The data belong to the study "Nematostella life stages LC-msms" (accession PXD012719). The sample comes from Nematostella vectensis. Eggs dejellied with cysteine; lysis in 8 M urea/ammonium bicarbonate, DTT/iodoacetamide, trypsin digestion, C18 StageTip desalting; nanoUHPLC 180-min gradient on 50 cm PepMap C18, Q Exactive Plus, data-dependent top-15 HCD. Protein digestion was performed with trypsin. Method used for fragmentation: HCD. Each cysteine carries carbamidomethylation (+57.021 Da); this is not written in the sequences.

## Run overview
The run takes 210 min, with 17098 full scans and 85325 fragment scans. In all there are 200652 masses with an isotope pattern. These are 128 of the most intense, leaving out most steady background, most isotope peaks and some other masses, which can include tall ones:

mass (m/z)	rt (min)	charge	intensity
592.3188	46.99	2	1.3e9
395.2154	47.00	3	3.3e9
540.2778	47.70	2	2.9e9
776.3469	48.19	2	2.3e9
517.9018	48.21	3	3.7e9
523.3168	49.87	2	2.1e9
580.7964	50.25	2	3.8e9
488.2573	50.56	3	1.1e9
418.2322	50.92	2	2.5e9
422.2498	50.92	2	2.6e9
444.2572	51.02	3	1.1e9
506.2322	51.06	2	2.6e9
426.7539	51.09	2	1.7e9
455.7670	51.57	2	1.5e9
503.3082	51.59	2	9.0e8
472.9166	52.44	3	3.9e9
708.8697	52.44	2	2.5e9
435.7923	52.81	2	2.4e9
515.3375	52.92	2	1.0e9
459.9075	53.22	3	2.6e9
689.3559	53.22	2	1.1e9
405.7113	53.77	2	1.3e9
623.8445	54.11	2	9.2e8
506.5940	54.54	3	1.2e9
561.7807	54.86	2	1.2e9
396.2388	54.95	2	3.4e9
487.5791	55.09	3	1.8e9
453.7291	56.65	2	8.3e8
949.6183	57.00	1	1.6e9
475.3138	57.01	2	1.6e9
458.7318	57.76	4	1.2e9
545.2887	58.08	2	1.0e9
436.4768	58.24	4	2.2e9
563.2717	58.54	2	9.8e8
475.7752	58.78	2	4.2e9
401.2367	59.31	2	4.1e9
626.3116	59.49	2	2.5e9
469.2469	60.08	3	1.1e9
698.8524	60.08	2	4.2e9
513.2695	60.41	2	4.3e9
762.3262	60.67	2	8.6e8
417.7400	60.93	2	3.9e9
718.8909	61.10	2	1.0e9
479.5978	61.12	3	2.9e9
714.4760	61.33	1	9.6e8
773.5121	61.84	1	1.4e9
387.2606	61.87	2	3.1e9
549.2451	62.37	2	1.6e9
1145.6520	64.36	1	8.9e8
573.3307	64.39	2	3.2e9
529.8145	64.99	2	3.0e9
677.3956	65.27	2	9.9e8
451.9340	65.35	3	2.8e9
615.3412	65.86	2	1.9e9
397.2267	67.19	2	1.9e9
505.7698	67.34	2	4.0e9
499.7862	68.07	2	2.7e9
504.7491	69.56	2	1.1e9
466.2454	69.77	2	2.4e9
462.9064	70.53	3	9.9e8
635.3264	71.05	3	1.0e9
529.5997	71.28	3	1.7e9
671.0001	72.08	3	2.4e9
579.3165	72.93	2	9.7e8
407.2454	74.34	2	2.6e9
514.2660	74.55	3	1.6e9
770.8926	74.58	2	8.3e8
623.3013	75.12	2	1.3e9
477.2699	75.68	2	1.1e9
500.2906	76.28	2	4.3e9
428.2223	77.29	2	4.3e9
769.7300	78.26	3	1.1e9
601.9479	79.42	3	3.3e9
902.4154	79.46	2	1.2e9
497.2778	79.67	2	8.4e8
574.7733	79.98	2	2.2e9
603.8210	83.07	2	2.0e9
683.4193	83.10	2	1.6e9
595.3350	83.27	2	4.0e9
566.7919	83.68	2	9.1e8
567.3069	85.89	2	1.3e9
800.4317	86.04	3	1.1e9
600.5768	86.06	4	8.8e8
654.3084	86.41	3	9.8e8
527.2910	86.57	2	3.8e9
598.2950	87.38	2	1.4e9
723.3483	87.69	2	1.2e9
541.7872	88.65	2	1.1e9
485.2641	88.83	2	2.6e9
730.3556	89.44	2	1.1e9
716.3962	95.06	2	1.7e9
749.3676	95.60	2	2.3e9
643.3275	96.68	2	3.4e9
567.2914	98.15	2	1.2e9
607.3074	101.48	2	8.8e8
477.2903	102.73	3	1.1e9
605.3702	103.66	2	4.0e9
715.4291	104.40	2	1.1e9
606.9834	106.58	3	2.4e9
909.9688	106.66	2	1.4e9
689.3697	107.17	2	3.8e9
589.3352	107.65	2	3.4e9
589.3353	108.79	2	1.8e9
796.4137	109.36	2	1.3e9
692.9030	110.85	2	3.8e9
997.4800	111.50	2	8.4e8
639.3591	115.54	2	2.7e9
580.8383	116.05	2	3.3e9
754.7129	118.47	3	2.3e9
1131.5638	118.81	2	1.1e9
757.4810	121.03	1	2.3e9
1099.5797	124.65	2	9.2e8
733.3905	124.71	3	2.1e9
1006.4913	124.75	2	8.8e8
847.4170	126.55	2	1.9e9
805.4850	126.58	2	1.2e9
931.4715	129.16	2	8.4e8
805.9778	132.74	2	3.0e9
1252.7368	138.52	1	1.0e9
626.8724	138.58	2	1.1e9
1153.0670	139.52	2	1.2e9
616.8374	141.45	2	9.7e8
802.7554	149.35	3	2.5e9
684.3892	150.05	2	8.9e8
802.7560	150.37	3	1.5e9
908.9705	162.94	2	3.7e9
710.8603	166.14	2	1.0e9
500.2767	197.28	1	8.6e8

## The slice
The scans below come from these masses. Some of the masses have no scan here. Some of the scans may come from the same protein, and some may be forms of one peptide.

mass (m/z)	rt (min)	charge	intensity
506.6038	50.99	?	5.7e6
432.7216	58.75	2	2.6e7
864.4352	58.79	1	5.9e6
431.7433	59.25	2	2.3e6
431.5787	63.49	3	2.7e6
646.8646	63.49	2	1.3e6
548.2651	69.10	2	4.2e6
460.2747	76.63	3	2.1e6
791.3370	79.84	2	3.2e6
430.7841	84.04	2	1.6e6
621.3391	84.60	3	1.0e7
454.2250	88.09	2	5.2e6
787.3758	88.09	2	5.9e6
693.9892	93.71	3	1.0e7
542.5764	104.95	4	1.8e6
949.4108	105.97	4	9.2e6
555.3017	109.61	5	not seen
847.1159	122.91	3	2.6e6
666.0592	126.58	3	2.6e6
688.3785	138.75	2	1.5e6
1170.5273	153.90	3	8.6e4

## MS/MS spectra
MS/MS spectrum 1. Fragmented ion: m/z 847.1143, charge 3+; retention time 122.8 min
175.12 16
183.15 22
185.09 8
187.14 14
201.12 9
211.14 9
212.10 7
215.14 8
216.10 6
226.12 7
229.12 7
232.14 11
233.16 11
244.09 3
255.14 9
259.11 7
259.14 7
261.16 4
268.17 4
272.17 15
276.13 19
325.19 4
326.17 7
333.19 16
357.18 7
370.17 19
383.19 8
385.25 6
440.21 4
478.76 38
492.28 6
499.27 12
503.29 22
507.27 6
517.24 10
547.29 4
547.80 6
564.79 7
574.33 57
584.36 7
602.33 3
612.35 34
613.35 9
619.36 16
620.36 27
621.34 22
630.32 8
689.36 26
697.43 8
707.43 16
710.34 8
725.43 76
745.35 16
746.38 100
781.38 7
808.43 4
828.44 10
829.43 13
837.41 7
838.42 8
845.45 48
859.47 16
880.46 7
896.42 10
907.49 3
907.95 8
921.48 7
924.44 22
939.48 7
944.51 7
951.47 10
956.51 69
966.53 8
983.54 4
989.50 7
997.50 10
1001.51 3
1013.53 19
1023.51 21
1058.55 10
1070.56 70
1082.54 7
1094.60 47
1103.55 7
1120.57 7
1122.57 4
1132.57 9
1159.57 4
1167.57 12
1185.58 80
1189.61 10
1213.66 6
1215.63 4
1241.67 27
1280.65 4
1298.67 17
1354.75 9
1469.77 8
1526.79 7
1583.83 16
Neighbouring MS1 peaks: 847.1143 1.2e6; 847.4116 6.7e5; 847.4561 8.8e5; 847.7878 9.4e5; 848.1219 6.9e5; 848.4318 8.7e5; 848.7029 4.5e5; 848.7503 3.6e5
Best candidate: TIFHLLPSGQFIDGGPLGDAGLTGR
Chance of being right: 0.99
From: S-adenosylmethionine synthase (NEMVEDRAFT_v1g181936, A7RTZ9)
Fragment ions: 175.12 -> y_1 | 183.15 -> internal-LP-CO | 185.09 -> internal-PS | 187.14 -> a_2 | 201.12 -> internal-ID-CO | 211.14 -> internal-LP | 212.10 -> internal-GGP | 215.14 -> b_2 | 229.12 -> internal-ID | 232.14 -> y_2 | 233.16 -> internal-IF-CO | 244.09 -> internal-GDA | 261.16 -> internal-IF | 268.17 -> internal-GPL | 276.13 -> internal-QF | 325.19 -> internal-GGPL | 333.19 -> y_3 | 357.18 -> internal-LGDA | 370.17 -> internal-PSGQ | 383.19 -> internal-PLGD | 478.76 -> y_10++ | 499.27 -> b_4 | 503.29 -> y_5 | 507.27 -> y_11++ | 517.24 -> internal-PSGQF | 547.80 -> b_10++ | 574.33 -> y_6 | 584.36 -> a_5 | 612.35 -> b_5 | 621.34 -> b_11++ | 630.32 -> internal-PSGQFI | 689.36 -> y_7 | 707.43 -> b_6-H2O | 725.43 -> b_6 | 746.38 -> y_8 | 859.47 -> y_9 | 907.95 -> y_19++ | 939.48 -> y_10-NH3 | 956.51 -> y_10 | 966.53 -> b_9 | 1013.53 -> y_11 | 1070.56 -> y_12 | 1094.60 -> b_10 | 1167.57 -> y_13-H2O | 1185.58 -> y_13 | 1241.67 -> b_11 | 1280.65 -> y_14-H2O | 1298.67 -> y_14 | 1354.75 -> b_12 | 1469.77 -> b_13 | 1526.79 -> b_14 | 1583.83 -> b_15

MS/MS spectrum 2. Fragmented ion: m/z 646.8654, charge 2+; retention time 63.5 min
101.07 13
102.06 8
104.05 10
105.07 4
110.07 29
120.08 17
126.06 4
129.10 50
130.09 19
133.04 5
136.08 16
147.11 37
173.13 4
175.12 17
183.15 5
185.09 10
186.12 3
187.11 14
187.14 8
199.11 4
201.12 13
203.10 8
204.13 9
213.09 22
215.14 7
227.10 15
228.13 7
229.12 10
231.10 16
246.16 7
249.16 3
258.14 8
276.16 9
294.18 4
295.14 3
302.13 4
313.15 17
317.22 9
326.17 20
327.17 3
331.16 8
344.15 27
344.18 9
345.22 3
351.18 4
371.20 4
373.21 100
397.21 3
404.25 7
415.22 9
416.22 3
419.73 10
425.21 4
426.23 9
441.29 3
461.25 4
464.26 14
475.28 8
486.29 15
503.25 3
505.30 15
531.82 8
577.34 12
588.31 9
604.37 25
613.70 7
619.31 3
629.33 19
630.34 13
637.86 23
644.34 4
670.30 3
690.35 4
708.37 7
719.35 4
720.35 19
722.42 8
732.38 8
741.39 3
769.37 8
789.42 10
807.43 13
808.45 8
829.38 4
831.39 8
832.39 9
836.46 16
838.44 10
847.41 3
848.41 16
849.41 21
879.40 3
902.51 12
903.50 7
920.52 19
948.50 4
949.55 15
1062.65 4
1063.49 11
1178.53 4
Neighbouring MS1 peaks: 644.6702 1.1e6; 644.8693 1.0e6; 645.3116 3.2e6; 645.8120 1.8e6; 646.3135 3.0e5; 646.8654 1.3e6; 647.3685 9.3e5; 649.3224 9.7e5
Best candidate: ETIINHVIPEK
Chance of being right: 0.99
From: S-adenosylmethionine synthase (NEMVEDRAFT_v1g181936, A7RTZ9)
Fragment ions: 102.06 -> a_1 | 110.07 -> imm H | 129.10 -> y_1-H2O | 130.09 -> y_1-NH3 | 147.11 -> y_1 | 187.14 -> internal-TI-CO | 199.11 -> internal-PE-CO | 203.10 -> a_2 | 213.09 -> b_2-H2O | 215.14 -> internal-TI | 227.10 -> internal-PE | 228.13 -> internal-IN | 231.10 -> b_2 | 258.14 -> y_2-H2O | 276.16 -> y_2 | 326.17 -> b_3-H2O | 344.18 -> b_3 | 351.18 -> internal-NHV | 373.21 -> y_3 | 464.26 -> internal-INHV | 475.28 -> y_8++ | 486.29 -> y_4 | 531.82 -> y_9++ | 637.86 -> precursor-H2O++ | 690.35 -> b_6-H2O | 708.37 -> b_6 | 722.42 -> y_6 | 789.42 -> b_7-H2O | 807.43 -> b_7 | 836.46 -> y_7 | 902.51 -> b_8-H2O | 903.50 -> b_8-NH3 | 920.52 -> b_8 | 949.55 -> y_8

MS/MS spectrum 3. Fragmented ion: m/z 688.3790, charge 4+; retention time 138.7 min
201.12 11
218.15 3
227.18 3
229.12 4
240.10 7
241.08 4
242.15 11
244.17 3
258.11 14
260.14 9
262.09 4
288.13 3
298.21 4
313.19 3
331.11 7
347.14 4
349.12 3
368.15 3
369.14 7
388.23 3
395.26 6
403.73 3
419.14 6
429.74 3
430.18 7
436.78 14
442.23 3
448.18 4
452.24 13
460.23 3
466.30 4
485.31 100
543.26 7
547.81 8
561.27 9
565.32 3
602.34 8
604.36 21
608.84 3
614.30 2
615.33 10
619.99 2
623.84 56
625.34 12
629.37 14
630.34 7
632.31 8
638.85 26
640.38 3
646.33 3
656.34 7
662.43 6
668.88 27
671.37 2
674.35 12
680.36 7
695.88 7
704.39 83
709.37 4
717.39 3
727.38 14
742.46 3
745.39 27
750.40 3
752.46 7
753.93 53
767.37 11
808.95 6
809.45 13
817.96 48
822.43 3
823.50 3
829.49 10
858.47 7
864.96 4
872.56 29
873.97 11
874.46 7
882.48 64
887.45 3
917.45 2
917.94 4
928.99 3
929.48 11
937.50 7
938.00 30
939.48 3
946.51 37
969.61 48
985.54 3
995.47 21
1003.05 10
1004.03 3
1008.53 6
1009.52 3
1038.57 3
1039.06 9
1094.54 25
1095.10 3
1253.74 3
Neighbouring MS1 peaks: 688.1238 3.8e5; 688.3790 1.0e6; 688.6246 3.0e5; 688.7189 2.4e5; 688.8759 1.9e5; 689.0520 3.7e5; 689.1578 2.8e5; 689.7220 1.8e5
Best candidate: TCSVLLAIQEQVAEIAQTVHLNRR selected as M+1
Chance of being right: 0.99
From: S-adenosylmethionine synthase (NEMVEDRAFT_v1g181936, A7RTZ9)
Fragment ions: 201.12 -> internal-TV | 227.18 -> internal-LL | 240.10 -> internal-QE-H2O | 242.15 -> internal-IQ | 258.11 -> internal-QE | 262.09 -> b_2 | 298.21 -> internal-LLA | 313.19 -> internal-AIQ | 331.11 -> b_3-H2O | 347.14 -> internal-CSV | 349.12 -> b_3 | 430.18 -> b_4-H2O | 442.23 -> internal-AIQE | 448.18 -> b_4 | 543.26 -> b_5-H2O | 547.81 -> y_9++ | 561.27 -> b_5 | 604.36 -> y_10++ | 656.34 -> b_6-H2O | 668.88 -> y_11++ | 674.35 -> b_6 | 695.88 -> y_12-NH3++ | 704.39 -> y_12++ | 727.38 -> b_7-H2O | 745.39 -> b_7 | 753.93 -> y_13++ | 808.95 -> y_14-H2O++ | 809.45 -> y_14-NH3++ | 817.96 -> y_14++ | 858.47 -> b_8 | 873.97 -> y_15-NH3++ | 882.48 -> y_15++ | 937.50 -> y_16-H2O++ | 938.00 -> y_16-NH3++ | 946.51 -> y_16++ | 1003.05 -> y_17++ | 1038.57 -> y_18++ | 1039.06 -> y_18++ isotope | 1095.10 -> y_19++

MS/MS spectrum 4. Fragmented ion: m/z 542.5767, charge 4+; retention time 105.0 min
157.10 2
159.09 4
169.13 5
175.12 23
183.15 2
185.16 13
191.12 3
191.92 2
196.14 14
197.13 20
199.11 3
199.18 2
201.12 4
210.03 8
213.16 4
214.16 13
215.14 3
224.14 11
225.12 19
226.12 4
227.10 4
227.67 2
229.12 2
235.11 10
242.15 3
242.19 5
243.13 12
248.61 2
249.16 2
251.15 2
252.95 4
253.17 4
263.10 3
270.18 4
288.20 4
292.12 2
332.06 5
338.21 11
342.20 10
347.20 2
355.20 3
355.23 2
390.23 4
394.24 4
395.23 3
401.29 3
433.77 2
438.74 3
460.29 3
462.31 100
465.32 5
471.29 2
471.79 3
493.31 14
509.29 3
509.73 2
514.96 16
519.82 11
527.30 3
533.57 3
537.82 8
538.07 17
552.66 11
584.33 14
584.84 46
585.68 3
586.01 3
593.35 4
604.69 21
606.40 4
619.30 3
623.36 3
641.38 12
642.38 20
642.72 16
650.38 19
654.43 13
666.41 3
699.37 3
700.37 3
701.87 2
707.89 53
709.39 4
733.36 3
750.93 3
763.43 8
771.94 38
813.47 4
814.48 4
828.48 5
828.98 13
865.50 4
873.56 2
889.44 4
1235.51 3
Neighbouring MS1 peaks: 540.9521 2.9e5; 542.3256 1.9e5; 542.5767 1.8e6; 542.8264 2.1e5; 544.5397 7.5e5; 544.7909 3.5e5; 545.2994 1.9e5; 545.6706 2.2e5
Best candidate: QLLGVIKDNFDLRPGVIIR selected as M+1
Chance of being right: 0.99
From: S-adenosylmethionine synthase (NEMVEDRAFT_v1g181936, A7RTZ9)
Fragment ions: 157.10 -> internal-GV | 175.12 -> y_1 | 185.16 -> internal-VI-CO | 201.12 -> internal-DL-CO | 213.16 -> internal-VI | 214.16 -> a_2 | 224.14 -> b_2-H2O | 225.12 -> b_2-NH3 | 229.12 -> internal-DL | 235.11 -> internal-FD-CO | 242.15 -> b_2 | 242.19 -> internal-IK | 263.10 -> internal-FD | 270.18 -> internal-LGV | 288.20 -> y_2 | 338.21 -> b_3-NH3 | 355.23 -> b_3 | 394.24 -> b_4-H2O | 395.23 -> b_4-NH3 | 401.29 -> y_3 | 462.31 -> y_8++ | 493.31 -> b_5-H2O | 514.96 -> y_13+++ | 519.82 -> y_9++ | 537.82 -> precursor-H2O++++ | 538.07 -> precursor-H2O++++ isotope | 552.66 -> y_14+++ | 585.68 -> y_15+++ | 593.35 -> y_10++ | 604.69 -> y_16+++ | 606.40 -> b_6-H2O | 641.38 -> y_11-H2O++ | 642.38 -> y_17+++ | 650.38 -> y_11++ | 654.43 -> y_6 | 707.89 -> y_12++ | 763.43 -> y_13-NH3++ | 771.94 -> y_13++ | 828.48 -> y_14++ | 828.98 -> y_14++ isotope

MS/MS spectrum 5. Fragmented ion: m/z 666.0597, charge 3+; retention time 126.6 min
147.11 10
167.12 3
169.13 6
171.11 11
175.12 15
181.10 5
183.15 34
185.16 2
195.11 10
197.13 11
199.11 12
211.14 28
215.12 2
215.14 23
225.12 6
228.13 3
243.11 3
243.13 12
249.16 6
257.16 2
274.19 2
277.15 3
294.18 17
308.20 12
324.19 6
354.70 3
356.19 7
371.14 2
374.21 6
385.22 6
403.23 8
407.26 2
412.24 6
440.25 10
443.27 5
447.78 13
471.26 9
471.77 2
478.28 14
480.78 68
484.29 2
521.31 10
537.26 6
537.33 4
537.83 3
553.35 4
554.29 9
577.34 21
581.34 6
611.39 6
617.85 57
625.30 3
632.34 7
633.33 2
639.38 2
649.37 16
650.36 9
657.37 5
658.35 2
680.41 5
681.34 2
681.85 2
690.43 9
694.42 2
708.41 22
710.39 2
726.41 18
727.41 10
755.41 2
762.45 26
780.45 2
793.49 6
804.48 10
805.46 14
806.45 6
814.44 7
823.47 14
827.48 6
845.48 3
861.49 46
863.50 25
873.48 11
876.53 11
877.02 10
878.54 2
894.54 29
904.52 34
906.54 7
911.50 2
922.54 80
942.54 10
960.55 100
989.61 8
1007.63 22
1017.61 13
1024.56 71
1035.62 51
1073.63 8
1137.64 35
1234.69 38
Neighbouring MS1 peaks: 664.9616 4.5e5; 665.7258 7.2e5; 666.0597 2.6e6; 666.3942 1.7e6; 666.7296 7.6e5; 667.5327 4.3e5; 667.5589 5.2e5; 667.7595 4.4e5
Best candidate: ELVLRDPVLPTLQNIFK selected as M+1
Chance of being right: 0.99
From: Maestro heat-like repeat-containing protein family member 1 (NEMVEDRAFT_v1g89449, A7RPZ1)
Fragment ions: 147.11 -> y_1 | 169.13 -> internal-PV-CO | 171.11 -> internal-PT-CO | 181.10 -> internal-PT-H2O | 183.15 -> internal-LP-CO | 197.13 -> internal-PV | 199.11 -> internal-PT | 211.14 -> internal-LP | 215.14 -> a_2 | 225.12 -> b_2-H2O | 228.13 -> internal-NI | 243.11 -> internal-QN | 243.13 -> b_2 | 277.15 -> y_2-NH3 | 294.18 -> y_2 | 324.19 -> b_3-H2O | 354.70 -> b_6-H2O++ | 356.19 -> internal-LQN | 385.22 -> internal-LRD | 403.23 -> b_7-H2O++ | 407.26 -> y_3 | 412.24 -> b_7++ | 440.25 -> internal-PTLQ | 471.77 -> y_8-H2O++ | 480.78 -> y_8++ | 484.29 -> internal-VLRD | 521.31 -> y_4 | 554.29 -> internal-PTLQN | 611.39 -> b_5 | 632.34 -> y_5-NH3 | 649.37 -> y_5 | 708.41 -> b_6-H2O | 726.41 -> b_6 | 762.45 -> y_6 | 805.46 -> b_7-H2O | 823.47 -> b_7 | 827.48 -> y_14++ | 863.50 -> y_7 | 877.02 -> y_15++ | 894.54 -> a_8 | 904.52 -> b_8-H2O | 922.54 -> b_8 | 942.54 -> y_8-H2O | 960.55 -> y_8 | 1007.63 -> a_9 | 1017.61 -> b_9-H2O | 1035.62 -> b_9 | 1073.63 -> y_9

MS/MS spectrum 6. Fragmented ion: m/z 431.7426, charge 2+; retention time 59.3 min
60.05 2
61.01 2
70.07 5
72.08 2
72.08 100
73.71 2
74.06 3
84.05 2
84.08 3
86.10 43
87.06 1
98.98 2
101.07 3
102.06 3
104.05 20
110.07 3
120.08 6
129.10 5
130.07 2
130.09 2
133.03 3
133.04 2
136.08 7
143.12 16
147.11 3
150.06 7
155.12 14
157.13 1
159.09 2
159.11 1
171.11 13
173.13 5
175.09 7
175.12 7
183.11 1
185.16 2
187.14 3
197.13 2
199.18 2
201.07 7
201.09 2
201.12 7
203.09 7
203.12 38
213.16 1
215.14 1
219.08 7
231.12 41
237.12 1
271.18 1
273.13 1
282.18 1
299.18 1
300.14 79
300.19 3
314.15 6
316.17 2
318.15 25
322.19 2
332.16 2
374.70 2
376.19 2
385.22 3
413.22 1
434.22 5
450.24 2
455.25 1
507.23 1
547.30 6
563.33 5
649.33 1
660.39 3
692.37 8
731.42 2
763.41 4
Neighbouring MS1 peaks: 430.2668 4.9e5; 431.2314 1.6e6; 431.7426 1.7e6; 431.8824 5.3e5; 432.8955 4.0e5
Best candidate: VAELQFR
Chance of being right: 0.98
From: Transmembrane protein 120 homolog (NEMVEDRAFT_v1g189126, A7SF42)
Fragment ions: 72.08 -> imm V | 84.05 -> imm E-H2O | 86.10 -> imm L/I | 101.07 -> imm Q | 102.06 -> imm E | 120.08 -> imm F | 143.12 -> a_2 | 171.11 -> b_2 | 175.12 -> y_1 | 322.19 -> y_2 | 450.24 -> y_3 | 563.33 -> y_4 | 692.37 -> y_5 | 763.41 -> y_6

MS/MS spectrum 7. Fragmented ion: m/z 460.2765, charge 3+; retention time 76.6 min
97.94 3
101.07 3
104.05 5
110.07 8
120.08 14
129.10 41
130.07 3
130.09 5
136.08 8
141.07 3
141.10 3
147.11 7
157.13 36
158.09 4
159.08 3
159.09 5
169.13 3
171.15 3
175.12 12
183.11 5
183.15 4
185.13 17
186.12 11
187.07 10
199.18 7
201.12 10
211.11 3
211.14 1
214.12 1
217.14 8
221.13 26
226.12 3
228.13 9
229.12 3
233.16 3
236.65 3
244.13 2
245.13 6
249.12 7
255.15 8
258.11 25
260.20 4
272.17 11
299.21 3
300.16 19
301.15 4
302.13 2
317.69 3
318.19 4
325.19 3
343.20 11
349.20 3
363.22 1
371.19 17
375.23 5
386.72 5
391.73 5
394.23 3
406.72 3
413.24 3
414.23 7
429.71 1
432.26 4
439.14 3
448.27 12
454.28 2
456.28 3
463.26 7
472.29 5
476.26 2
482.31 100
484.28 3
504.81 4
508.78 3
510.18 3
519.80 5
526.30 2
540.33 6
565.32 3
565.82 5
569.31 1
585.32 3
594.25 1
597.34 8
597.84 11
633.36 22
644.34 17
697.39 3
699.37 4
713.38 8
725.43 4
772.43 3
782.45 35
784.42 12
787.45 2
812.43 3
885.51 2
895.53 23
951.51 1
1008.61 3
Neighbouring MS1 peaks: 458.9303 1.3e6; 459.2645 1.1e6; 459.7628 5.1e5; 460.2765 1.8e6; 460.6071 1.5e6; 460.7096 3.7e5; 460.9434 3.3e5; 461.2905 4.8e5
Best candidate: IADAILGKDPLPR
Chance of being right: 0.90
From: Glucose-methanol-choline oxidoreductase N-terminal domain-containing protein (NEMVEDRAFT_v1g112320, A7SBK1)
Fragment ions: 157.13 -> a_2 | 158.09 -> y_1-NH3 | 159.08 -> internal-AD-CO | 175.12 -> y_1 | 183.15 -> internal-PL-CO | 185.13 -> b_2 | 186.12 -> internal-GK | 187.07 -> internal-AD | 211.14 -> internal-PL | 244.13 -> internal-KD | 255.15 -> y_2-NH3 | 258.11 -> internal-ADA | 272.17 -> y_2 | 299.21 -> internal-LGK | 300.16 -> b_3 | 343.20 -> a_4 | 363.22 -> y_6++ | 371.19 -> b_4 | 391.73 -> y_7++ | 413.24 -> internal-DAIL | 414.23 -> internal-LGKD | 448.27 -> y_8++ | 456.28 -> a_5 | 482.31 -> y_4 | 484.28 -> b_5 | 504.81 -> y_9++ | 540.33 -> y_10++ | 597.34 -> y_5 | 597.84 -> y_11++ | 633.36 -> y_12++ | 725.43 -> y_6 | 782.45 -> y_7 | 895.53 -> y_8 | 1008.61 -> y_9

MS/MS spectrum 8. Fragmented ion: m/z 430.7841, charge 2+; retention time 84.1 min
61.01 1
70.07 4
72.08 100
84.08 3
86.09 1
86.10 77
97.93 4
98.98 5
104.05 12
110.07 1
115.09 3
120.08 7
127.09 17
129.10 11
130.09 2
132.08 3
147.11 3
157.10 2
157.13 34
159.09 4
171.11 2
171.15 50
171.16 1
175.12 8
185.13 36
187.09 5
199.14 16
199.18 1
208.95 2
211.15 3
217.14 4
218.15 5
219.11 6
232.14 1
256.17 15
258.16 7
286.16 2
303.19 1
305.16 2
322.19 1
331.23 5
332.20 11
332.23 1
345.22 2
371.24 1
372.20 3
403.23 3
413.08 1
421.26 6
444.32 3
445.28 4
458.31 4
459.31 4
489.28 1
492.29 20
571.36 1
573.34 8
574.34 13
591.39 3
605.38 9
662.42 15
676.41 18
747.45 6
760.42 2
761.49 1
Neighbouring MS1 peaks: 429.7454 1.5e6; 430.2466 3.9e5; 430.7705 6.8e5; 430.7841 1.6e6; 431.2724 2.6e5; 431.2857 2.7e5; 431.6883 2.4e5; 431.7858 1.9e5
Best candidate: VVAFLLAK
Chance of being right: 0.99
From: Maestro heat-like repeat-containing protein family member 1 (NEMVEDRAFT_v1g89449, A7RPZ1)
Fragment ions: 72.08 -> imm V | 84.08 -> imm K-NH3 | 86.10 -> imm L/I | 120.08 -> imm F | 129.10 -> y_1-H2O | 130.09 -> y_1-NH3 | 147.11 -> y_1 | 157.13 -> internal-LA-CO | 171.11 -> internal-VA | 171.15 -> a_2 | 185.13 -> internal-LA | 199.14 -> b_2 | 218.15 -> y_2 | 219.11 -> internal-AF | 331.23 -> y_3 | 332.20 -> internal-AFL | 444.32 -> y_4 | 445.28 -> internal-AFLL | 591.39 -> y_5 | 662.42 -> y_6 | 761.49 -> y_7

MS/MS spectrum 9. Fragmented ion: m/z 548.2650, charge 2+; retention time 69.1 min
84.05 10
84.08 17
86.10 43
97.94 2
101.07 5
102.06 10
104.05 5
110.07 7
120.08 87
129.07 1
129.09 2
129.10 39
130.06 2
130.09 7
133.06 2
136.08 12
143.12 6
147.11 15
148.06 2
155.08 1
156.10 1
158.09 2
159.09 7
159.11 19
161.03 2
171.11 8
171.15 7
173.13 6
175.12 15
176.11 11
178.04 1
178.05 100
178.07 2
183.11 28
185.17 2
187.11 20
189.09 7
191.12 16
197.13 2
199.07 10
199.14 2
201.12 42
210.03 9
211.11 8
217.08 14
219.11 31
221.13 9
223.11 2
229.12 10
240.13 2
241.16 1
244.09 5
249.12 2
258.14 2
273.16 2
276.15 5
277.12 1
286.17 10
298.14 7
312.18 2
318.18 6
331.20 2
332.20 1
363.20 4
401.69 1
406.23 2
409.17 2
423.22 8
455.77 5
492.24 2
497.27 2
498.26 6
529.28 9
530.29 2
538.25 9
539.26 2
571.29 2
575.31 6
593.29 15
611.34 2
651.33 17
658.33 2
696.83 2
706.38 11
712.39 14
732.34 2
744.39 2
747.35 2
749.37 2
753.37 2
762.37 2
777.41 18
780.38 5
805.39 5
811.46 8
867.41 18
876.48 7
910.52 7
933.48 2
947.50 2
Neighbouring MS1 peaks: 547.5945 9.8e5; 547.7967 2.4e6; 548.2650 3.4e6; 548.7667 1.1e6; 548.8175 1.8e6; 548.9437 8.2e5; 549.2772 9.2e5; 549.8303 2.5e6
Best candidate: EVSELDFEK
Chance of being right: 0.99
From: Prominin-like protein (NEMVEDRAFT_v1g209704, A7SBH1)
Fragment ions: 84.05 -> imm E-H2O | 84.08 -> imm K-NH3 | 86.10 -> imm L/I | 102.06 -> a_1 | 120.08 -> imm F | 129.10 -> y_1-H2O | 130.09 -> y_1-NH3 | 147.11 -> y_1 | 201.12 -> a_2 | 211.11 -> b_2-H2O | 229.12 -> b_2 | 258.14 -> y_2-H2O | 276.15 -> y_2 | 298.14 -> b_3-H2O | 423.22 -> y_3 | 538.25 -> y_4 | 539.26 -> precursor-H2O++ | 651.33 -> y_5 | 762.37 -> y_6-H2O | 780.38 -> y_6 | 867.41 -> y_7

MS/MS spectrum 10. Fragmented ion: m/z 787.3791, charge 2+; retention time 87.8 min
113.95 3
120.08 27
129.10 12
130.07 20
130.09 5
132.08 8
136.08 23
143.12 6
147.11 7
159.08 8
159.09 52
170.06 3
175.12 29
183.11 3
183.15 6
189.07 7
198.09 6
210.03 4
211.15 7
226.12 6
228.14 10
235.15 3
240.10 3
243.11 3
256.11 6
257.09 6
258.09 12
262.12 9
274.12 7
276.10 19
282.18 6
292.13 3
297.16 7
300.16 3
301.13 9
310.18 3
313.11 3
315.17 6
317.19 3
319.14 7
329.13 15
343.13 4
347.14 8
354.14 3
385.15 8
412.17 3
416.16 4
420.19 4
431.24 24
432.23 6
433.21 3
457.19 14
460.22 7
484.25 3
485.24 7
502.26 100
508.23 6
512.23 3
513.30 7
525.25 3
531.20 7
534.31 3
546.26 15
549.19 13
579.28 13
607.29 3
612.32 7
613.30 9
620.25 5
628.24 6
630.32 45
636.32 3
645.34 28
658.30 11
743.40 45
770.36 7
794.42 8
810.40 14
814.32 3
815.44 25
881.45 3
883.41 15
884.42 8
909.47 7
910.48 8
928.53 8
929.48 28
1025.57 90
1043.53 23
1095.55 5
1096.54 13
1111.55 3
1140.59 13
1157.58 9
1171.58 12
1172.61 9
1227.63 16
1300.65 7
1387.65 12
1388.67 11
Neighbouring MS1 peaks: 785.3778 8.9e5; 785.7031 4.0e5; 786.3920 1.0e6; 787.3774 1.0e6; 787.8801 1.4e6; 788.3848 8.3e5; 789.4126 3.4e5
Best candidate: MGSASDPLAVVDNAAR
Chance of being right: 0.90
From: Glucose-methanol-choline oxidoreductase N-terminal domain-containing protein (NEMVEDRAFT_v1g112320, A7SBK1)
Fragment ions: 175.12 -> y_1 | 189.07 -> b_2 | 258.09 -> b_3-H2O | 276.10 -> b_3 | 282.18 -> internal-PLA | 317.19 -> y_3 | 319.14 -> a_4 | 329.13 -> b_4-H2O | 347.14 -> b_4 | 416.16 -> b_5-H2O | 431.24 -> y_4 | 513.30 -> y_10++ | 546.26 -> y_5 | 549.19 -> b_6 | 628.24 -> b_7-H2O | 645.34 -> y_6 | 815.44 -> y_8 | 928.53 -> y_9 | 1025.57 -> y_10 | 1140.59 -> y_11 | 1227.63 -> y_12

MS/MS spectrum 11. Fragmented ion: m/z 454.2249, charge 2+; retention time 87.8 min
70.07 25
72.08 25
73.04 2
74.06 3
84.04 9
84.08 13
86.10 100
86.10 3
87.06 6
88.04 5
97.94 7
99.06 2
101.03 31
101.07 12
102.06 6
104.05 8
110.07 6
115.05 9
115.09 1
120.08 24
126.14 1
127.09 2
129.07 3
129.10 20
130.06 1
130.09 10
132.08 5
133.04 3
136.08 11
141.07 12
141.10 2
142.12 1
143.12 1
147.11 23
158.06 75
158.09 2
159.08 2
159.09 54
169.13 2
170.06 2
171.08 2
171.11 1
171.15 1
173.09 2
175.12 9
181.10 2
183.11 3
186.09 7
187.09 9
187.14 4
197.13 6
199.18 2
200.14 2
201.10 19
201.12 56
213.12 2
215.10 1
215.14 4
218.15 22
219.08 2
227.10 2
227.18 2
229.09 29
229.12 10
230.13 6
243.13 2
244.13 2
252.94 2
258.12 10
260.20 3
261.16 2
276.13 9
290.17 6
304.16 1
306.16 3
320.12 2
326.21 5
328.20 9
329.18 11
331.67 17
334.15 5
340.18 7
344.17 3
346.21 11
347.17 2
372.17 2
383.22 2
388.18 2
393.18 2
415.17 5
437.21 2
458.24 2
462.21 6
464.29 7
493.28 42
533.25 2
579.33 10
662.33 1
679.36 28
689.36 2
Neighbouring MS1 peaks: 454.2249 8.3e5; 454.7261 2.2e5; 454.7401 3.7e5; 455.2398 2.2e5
Best candidate: [Carbamyl]-GGAWFQAK
Chance of being right: 0.90
From: 3-keto-disaccharide hydrolase domain-containing protein (NEMVEDRAFT_v1g246689, A7SQ30)
Fragment ions: 73.04 -> a_1 | 84.04 -> imm Q-NH3 | 84.08 -> imm K-NH3 | 101.03 -> b_1 | 101.07 -> imm Q | 120.08 -> imm F | 129.07 -> internal-GA | 129.10 -> y_1-H2O | 130.09 -> y_1-NH3 | 147.11 -> y_1 | 158.06 -> b_2 | 159.09 -> imm W | 200.14 -> y_2-H2O | 201.10 -> a_3 | 201.12 -> y_2-NH3 | 218.15 -> y_2 | 229.09 -> b_3 | 230.13 -> internal-AW-CO | 258.12 -> internal-AW | 276.13 -> internal-FQ | 328.20 -> y_3-H2O | 329.18 -> y_3-NH3 | 331.67 -> y_5-NH3++ | 340.18 -> y_5++ | 346.21 -> y_3 | 347.17 -> internal-FQA | 415.17 -> b_4 | 462.21 -> internal-WFQ | 493.28 -> y_4 | 533.25 -> internal-AWFQ | 662.33 -> y_5-NH3 | 679.36 -> y_5

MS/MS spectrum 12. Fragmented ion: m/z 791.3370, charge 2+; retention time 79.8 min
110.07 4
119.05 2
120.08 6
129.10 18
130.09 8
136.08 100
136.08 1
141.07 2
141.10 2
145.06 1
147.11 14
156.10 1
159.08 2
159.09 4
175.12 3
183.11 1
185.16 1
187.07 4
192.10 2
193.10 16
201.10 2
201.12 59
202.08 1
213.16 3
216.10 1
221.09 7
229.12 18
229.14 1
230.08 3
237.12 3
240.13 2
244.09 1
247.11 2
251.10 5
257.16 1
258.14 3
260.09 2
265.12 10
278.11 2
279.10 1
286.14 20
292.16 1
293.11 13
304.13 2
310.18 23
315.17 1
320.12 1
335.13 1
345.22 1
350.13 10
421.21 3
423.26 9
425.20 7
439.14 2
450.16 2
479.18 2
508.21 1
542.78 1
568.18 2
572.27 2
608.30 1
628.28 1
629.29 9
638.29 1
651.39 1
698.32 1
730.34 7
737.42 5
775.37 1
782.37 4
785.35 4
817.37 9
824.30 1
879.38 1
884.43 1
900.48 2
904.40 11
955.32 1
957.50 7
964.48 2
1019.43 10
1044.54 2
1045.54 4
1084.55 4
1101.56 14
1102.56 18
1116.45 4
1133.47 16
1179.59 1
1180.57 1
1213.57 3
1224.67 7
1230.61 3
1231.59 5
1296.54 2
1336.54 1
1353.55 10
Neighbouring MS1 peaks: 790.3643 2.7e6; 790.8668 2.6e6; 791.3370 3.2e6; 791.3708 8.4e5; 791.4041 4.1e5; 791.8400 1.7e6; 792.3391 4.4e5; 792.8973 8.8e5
Best candidate: DIGYNDSSTGFDYK
Chance of being right: 0.99
From: S-adenosylmethionine synthase (NEMVEDRAFT_v1g181936, A7RTZ9)
Fragment ions: 120.08 -> imm F | 129.10 -> y_1-H2O | 130.09 -> y_1-NH3 | 136.08 -> imm Y | 141.07 -> internal-TG-H2O | 147.11 -> y_1 | 159.08 -> internal-TG | 193.10 -> internal-GY-CO | 201.12 -> a_2 | 202.08 -> internal-ND-CO | 221.09 -> internal-GY | 229.12 -> b_2 | 230.08 -> internal-ND | 251.10 -> internal-DY-CO | 258.14 -> a_3 | 278.11 -> internal-YN | 279.10 -> internal-DY | 286.14 -> b_3 | 292.16 -> y_2-H2O | 310.18 -> y_2 | 320.12 -> internal-GFD | 335.13 -> internal-GYN | 425.20 -> y_3 | 450.16 -> internal-GYND | 572.27 -> y_4 | 629.29 -> y_5 | 730.34 -> y_6 | 817.37 -> y_7 | 904.40 -> y_8 | 1019.43 -> y_9 | 1116.45 -> y_10-NH3 | 1133.47 -> y_10 | 1296.54 -> y_11 | 1336.54 -> y_12-NH3 | 1353.55 -> y_12

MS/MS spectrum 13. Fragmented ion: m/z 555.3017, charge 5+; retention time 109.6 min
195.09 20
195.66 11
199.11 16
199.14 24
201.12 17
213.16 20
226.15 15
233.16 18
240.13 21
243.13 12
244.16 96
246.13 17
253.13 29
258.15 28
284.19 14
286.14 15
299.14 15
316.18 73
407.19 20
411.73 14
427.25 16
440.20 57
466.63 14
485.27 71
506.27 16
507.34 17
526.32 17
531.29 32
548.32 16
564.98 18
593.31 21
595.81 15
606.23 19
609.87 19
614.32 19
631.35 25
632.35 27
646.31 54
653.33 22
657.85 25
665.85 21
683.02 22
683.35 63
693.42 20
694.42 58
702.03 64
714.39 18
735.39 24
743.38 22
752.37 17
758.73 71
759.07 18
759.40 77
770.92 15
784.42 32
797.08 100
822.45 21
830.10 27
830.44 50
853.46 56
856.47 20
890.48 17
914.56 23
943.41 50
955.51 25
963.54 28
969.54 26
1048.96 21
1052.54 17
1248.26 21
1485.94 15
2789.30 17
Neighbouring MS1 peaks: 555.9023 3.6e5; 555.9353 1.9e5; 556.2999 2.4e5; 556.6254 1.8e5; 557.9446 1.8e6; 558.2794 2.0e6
Best candidate: LAVVDAVGHMTHILSQDKLEEQLPK selected as M+1
Chance of being right: 0.98
From: Maestro heat-like repeat-containing protein family member 1 (NEMVEDRAFT_v1g89449, A7RPZ1)
Fragment ions: 226.15 -> y_2-H2O | 244.16 -> y_2 | 284.19 -> b_3 | 286.14 -> internal-VDA | 485.27 -> internal-QDKL | 614.32 -> y_10++ | 657.85 -> y_11++ | 683.02 -> y_17+++ | 702.03 -> y_18+++ | 714.39 -> y_12++ | 743.38 -> y_6 | 758.73 -> y_20+++ | 770.92 -> y_13++ | 797.08 -> y_21+++ | 830.10 -> y_22+++ | 856.47 -> y_7 | 955.51 -> y_16++ | 1052.54 -> y_18++

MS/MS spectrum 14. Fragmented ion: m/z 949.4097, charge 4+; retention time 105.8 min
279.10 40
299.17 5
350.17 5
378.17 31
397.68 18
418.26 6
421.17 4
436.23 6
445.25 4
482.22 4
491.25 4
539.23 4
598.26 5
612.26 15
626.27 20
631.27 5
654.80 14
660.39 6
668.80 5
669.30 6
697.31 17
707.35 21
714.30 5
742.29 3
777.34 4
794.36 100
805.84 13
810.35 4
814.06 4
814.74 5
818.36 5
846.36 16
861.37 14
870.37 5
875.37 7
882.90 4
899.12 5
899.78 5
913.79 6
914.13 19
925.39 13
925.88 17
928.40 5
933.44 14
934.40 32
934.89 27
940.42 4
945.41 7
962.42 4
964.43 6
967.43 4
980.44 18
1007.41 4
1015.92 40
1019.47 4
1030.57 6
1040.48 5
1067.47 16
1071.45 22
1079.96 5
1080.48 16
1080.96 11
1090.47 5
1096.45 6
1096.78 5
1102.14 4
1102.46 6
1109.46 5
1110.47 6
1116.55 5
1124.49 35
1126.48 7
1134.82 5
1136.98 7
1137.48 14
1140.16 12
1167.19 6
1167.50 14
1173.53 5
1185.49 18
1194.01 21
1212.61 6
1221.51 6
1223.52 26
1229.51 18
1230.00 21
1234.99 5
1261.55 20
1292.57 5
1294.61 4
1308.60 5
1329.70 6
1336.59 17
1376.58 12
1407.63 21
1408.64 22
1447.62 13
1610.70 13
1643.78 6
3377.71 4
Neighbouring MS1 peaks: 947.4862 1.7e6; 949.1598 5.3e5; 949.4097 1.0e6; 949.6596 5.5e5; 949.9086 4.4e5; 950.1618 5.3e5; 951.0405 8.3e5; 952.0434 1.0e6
Best candidate: YDVLSCHSFNLANNQYEQYADHGSWPASGFCR selected as M+1
Chance of being right: 0.98
From: 3-keto-disaccharide hydrolase domain-containing protein (NEMVEDRAFT_v1g246689, A7SQ30)
Fragment ions: 279.10 -> b_2 | 299.17 -> internal-NLA | 350.17 -> a_3 | 378.17 -> b_3 | 397.68 -> y_7++ | 421.17 -> internal-QYE | 482.22 -> y_3 | 491.25 -> b_4 | 539.23 -> y_4 | 612.26 -> b_10++ | 626.27 -> y_5 | 631.27 -> y_11++ | 668.80 -> b_11++ | 669.30 -> b_11++ isotope | 697.31 -> y_6 | 777.34 -> y_7-NH3 | 794.36 -> y_7 | 805.84 -> y_14++ | 818.36 -> b_14++ | 861.37 -> y_15-NH3++ | 875.37 -> b_7 | 925.39 -> y_16-H2O++ | 925.88 -> y_16-NH3++ | 934.40 -> y_16++ | 962.42 -> b_8 | 980.44 -> y_8 | 1007.41 -> y_17-NH3++ | 1015.92 -> y_17++ | 1067.47 -> y_9 | 1071.45 -> y_18-NH3++ | 1079.96 -> y_18++ | 1109.46 -> b_9 | 1110.47 -> b_9 isotope | 1124.49 -> y_10 | 1136.98 -> y_19++ | 1137.48 -> y_19++ isotope | 1185.49 -> y_20-NH3++ | 1194.01 -> y_20++ | 1223.52 -> b_10 | 1229.51 -> y_21++ | 1261.55 -> y_11 | 1308.60 -> a_11 | 1336.59 -> b_11 | 1376.58 -> y_12 | 1407.63 -> b_12 | 1408.64 -> b_12 isotope | 1447.62 -> y_13 | 1610.70 -> y_14

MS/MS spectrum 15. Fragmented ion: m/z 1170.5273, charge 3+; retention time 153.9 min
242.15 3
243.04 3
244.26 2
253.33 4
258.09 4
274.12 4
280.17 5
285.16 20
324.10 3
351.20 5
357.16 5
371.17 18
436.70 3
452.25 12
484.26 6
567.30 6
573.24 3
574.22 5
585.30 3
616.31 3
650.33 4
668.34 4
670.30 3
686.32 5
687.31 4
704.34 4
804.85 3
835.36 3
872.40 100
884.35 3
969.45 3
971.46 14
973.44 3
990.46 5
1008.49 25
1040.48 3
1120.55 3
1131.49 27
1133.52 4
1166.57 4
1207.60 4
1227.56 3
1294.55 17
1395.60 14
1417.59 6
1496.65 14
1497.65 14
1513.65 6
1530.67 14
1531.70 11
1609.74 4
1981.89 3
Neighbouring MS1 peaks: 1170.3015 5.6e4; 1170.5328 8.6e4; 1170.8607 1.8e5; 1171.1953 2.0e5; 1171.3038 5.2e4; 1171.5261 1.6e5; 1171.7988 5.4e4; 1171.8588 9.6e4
Best candidate: GQFSNGLFGCFSDIPLCLTTYCVPCYTFGK
Chance of being right: 0.90
From: Uncharacterized protein (NEMVEDRAFT_v1g245689, A7SJK5)
Fragment ions: 258.09 -> internal-PC | 274.12 -> internal-LC | 285.16 -> internal-NGL | 324.10 -> internal-YC | 351.20 -> y_3 | 357.16 -> internal-CVP | 371.17 -> internal-PLC | 436.70 -> y_7++ | 452.25 -> y_4 | 484.26 -> internal-IPLC | 573.24 -> b_6-H2O | 574.22 -> b_6-NH3 | 686.32 -> b_7-H2O | 687.31 -> b_7-NH3 | 704.34 -> b_7 | 872.40 -> y_7 | 971.46 -> y_8 | 990.46 -> y_16++ | 1131.49 -> y_9 | 1294.55 -> y_10 | 1395.60 -> y_11 | 1417.59 -> b_13 | 1496.65 -> y_12 | 1497.65 -> y_12 isotope | 1513.65 -> b_14-NH3 | 1530.67 -> b_14 | 1609.74 -> y_13

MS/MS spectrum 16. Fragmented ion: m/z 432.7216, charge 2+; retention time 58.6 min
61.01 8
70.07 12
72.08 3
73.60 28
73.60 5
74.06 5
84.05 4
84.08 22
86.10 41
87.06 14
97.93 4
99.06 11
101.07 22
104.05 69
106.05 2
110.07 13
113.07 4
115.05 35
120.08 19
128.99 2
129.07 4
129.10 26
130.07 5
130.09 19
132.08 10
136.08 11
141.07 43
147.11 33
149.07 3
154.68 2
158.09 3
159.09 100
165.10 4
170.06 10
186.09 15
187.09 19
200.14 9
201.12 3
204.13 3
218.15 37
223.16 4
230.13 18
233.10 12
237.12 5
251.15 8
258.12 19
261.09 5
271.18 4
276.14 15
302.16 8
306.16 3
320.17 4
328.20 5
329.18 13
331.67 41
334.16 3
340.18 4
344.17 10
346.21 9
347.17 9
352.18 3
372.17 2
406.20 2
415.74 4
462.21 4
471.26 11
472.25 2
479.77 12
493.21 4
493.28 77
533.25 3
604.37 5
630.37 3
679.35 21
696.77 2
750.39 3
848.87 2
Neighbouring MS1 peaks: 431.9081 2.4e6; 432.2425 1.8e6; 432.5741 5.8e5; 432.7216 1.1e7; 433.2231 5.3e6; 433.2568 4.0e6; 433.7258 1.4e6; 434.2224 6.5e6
Against scan 11, the neutral mass is about 43.01 Da lighter. Recurring here: scan 11's y_1, y_2, y_3, y_4, y_5 and y_5++. Moved by the same mass: that scan's b_2 to 115.05, b_3 to 186.09, b_4 to 372.17.
Best candidate: GGAWFQAK
Chance of being right: 0.99
From: 3-keto-disaccharide hydrolase domain-containing protein (NEMVEDRAFT_v1g246689, A7SQ30)
Fragment ions: 84.05 -> imm Q-NH3 | 84.08 -> imm K-NH3 | 87.06 -> a_2 | 101.07 -> imm Q | 115.05 -> b_2 | 120.08 -> imm F | 129.07 -> internal-GA | 129.10 -> y_1-H2O | 130.09 -> y_1-NH3 | 147.11 -> y_1 | 158.09 -> a_3 | 159.09 -> imm W | 186.09 -> b_3 | 200.14 -> y_2-H2O | 201.12 -> y_2-NH3 | 218.15 -> y_2 | 230.13 -> internal-AW-CO | 258.12 -> internal-AW | 276.14 -> internal-FQ | 306.16 -> internal-WF-CO | 328.20 -> y_3-H2O | 329.18 -> y_3-NH3 | 331.67 -> y_5-NH3++ | 334.16 -> internal-WF | 340.18 -> y_5++ | 344.17 -> a_4 | 346.21 -> y_3 | 347.17 -> internal-FQA | 372.17 -> b_4 | 462.21 -> internal-WFQ | 493.28 -> y_4 | 533.25 -> internal-AWFQ | 679.35 -> y_5 | 750.39 -> y_6

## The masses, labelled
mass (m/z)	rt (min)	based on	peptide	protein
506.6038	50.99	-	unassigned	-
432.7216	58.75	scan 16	GGAWFQAK	3-keto-disaccharide hydrolase domain-containing protein (A7SQ30)
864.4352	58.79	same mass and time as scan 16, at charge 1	GGAWFQAK	3-keto-disaccharide hydrolase domain-containing protein (A7SQ30)
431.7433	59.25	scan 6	VAELQFR	Transmembrane protein 120 homolog (A7SF42)
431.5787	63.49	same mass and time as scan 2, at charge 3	ETIINHVIPEK	S-adenosylmethionine synthase (A7RTZ9)
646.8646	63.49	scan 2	ETIINHVIPEK	S-adenosylmethionine synthase (A7RTZ9)
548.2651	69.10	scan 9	EVSELDFEK	Prominin-like protein (A7SBH1)
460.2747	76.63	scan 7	IADAILGKDPLPR	Glucose-methanol-choline oxidoreductase N-terminal domain-containing protein (A7SBK1)
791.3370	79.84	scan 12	DIGYNDSSTGFDYK	S-adenosylmethionine synthase (A7RTZ9)
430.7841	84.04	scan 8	VVAFLLAK	Maestro heat-like repeat-containing protein family member 1 (A7RPZ1)
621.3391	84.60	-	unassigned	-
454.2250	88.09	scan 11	[Carbamyl]-GGAWFQAK	3-keto-disaccharide hydrolase domain-containing protein (A7SQ30)
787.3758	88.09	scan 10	MGSASDPLAVVDNAAR	Glucose-methanol-choline oxidoreductase N-terminal domain-containing protein (A7SBK1)
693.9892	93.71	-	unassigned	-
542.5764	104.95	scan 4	QLLGVIKDNFDLRPGVIIR selected as M+1	S-adenosylmethionine synthase (A7RTZ9)
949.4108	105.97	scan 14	YDVLSCHSFNLANNQYEQYADHGSWPASGFCR selected as M+1	3-keto-disaccharide hydrolase domain-containing protein (A7SQ30)
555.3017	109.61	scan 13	LAVVDAVGHMTHILSQDKLEEQLPK selected as M+1	Maestro heat-like repeat-containing protein family member 1 (A7RPZ1)
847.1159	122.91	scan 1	TIFHLLPSGQFIDGGPLGDAGLTGR	S-adenosylmethionine synthase (A7RTZ9)
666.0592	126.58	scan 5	ELVLRDPVLPTLQNIFK selected as M+1	Maestro heat-like repeat-containing protein family member 1 (A7RPZ1)
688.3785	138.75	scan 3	TCSVLLAIQEQVAEIAQTVHLNRR selected as M+1	S-adenosylmethionine synthase (A7RTZ9)
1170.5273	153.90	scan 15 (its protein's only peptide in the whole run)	GQFSNGLFGCFSDIPLCLTTYCVPCYTFGK	Uncharacterized protein (A7SJK5) (rests on one peptide)

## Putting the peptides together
- Scans 1, 2, 3, 4 and 12: 5 peptides of S-adenosylmethionine synthase (NEMVEDRAFT_v1g181936, A7RTZ9). These scans cover residues 123-160, 258-268, 274-298 and 378-396 of its 428 residues.
- Scans 5, 8 and 13: 3 peptides of Maestro heat-like repeat-containing protein family member 1 (NEMVEDRAFT_v1g89449, A7RPZ1). These scans cover residues 141-165, 250-257 and 780-796 of its 1495 residues.
- Scans 7 and 10: 2 peptides of Glucose-methanol-choline oxidoreductase N-terminal domain-containing protein (NEMVEDRAFT_v1g112320, A7SBK1). These scans cover residues 462-477 and 511-523 of its 537 residues.
- Scans 11, 14 and 16: 2 peptides of 3-keto-disaccharide hydrolase domain-containing protein (NEMVEDRAFT_v1g246689, A7SQ30). These scans cover residues 24-55 and 144-151 of its 748 residues.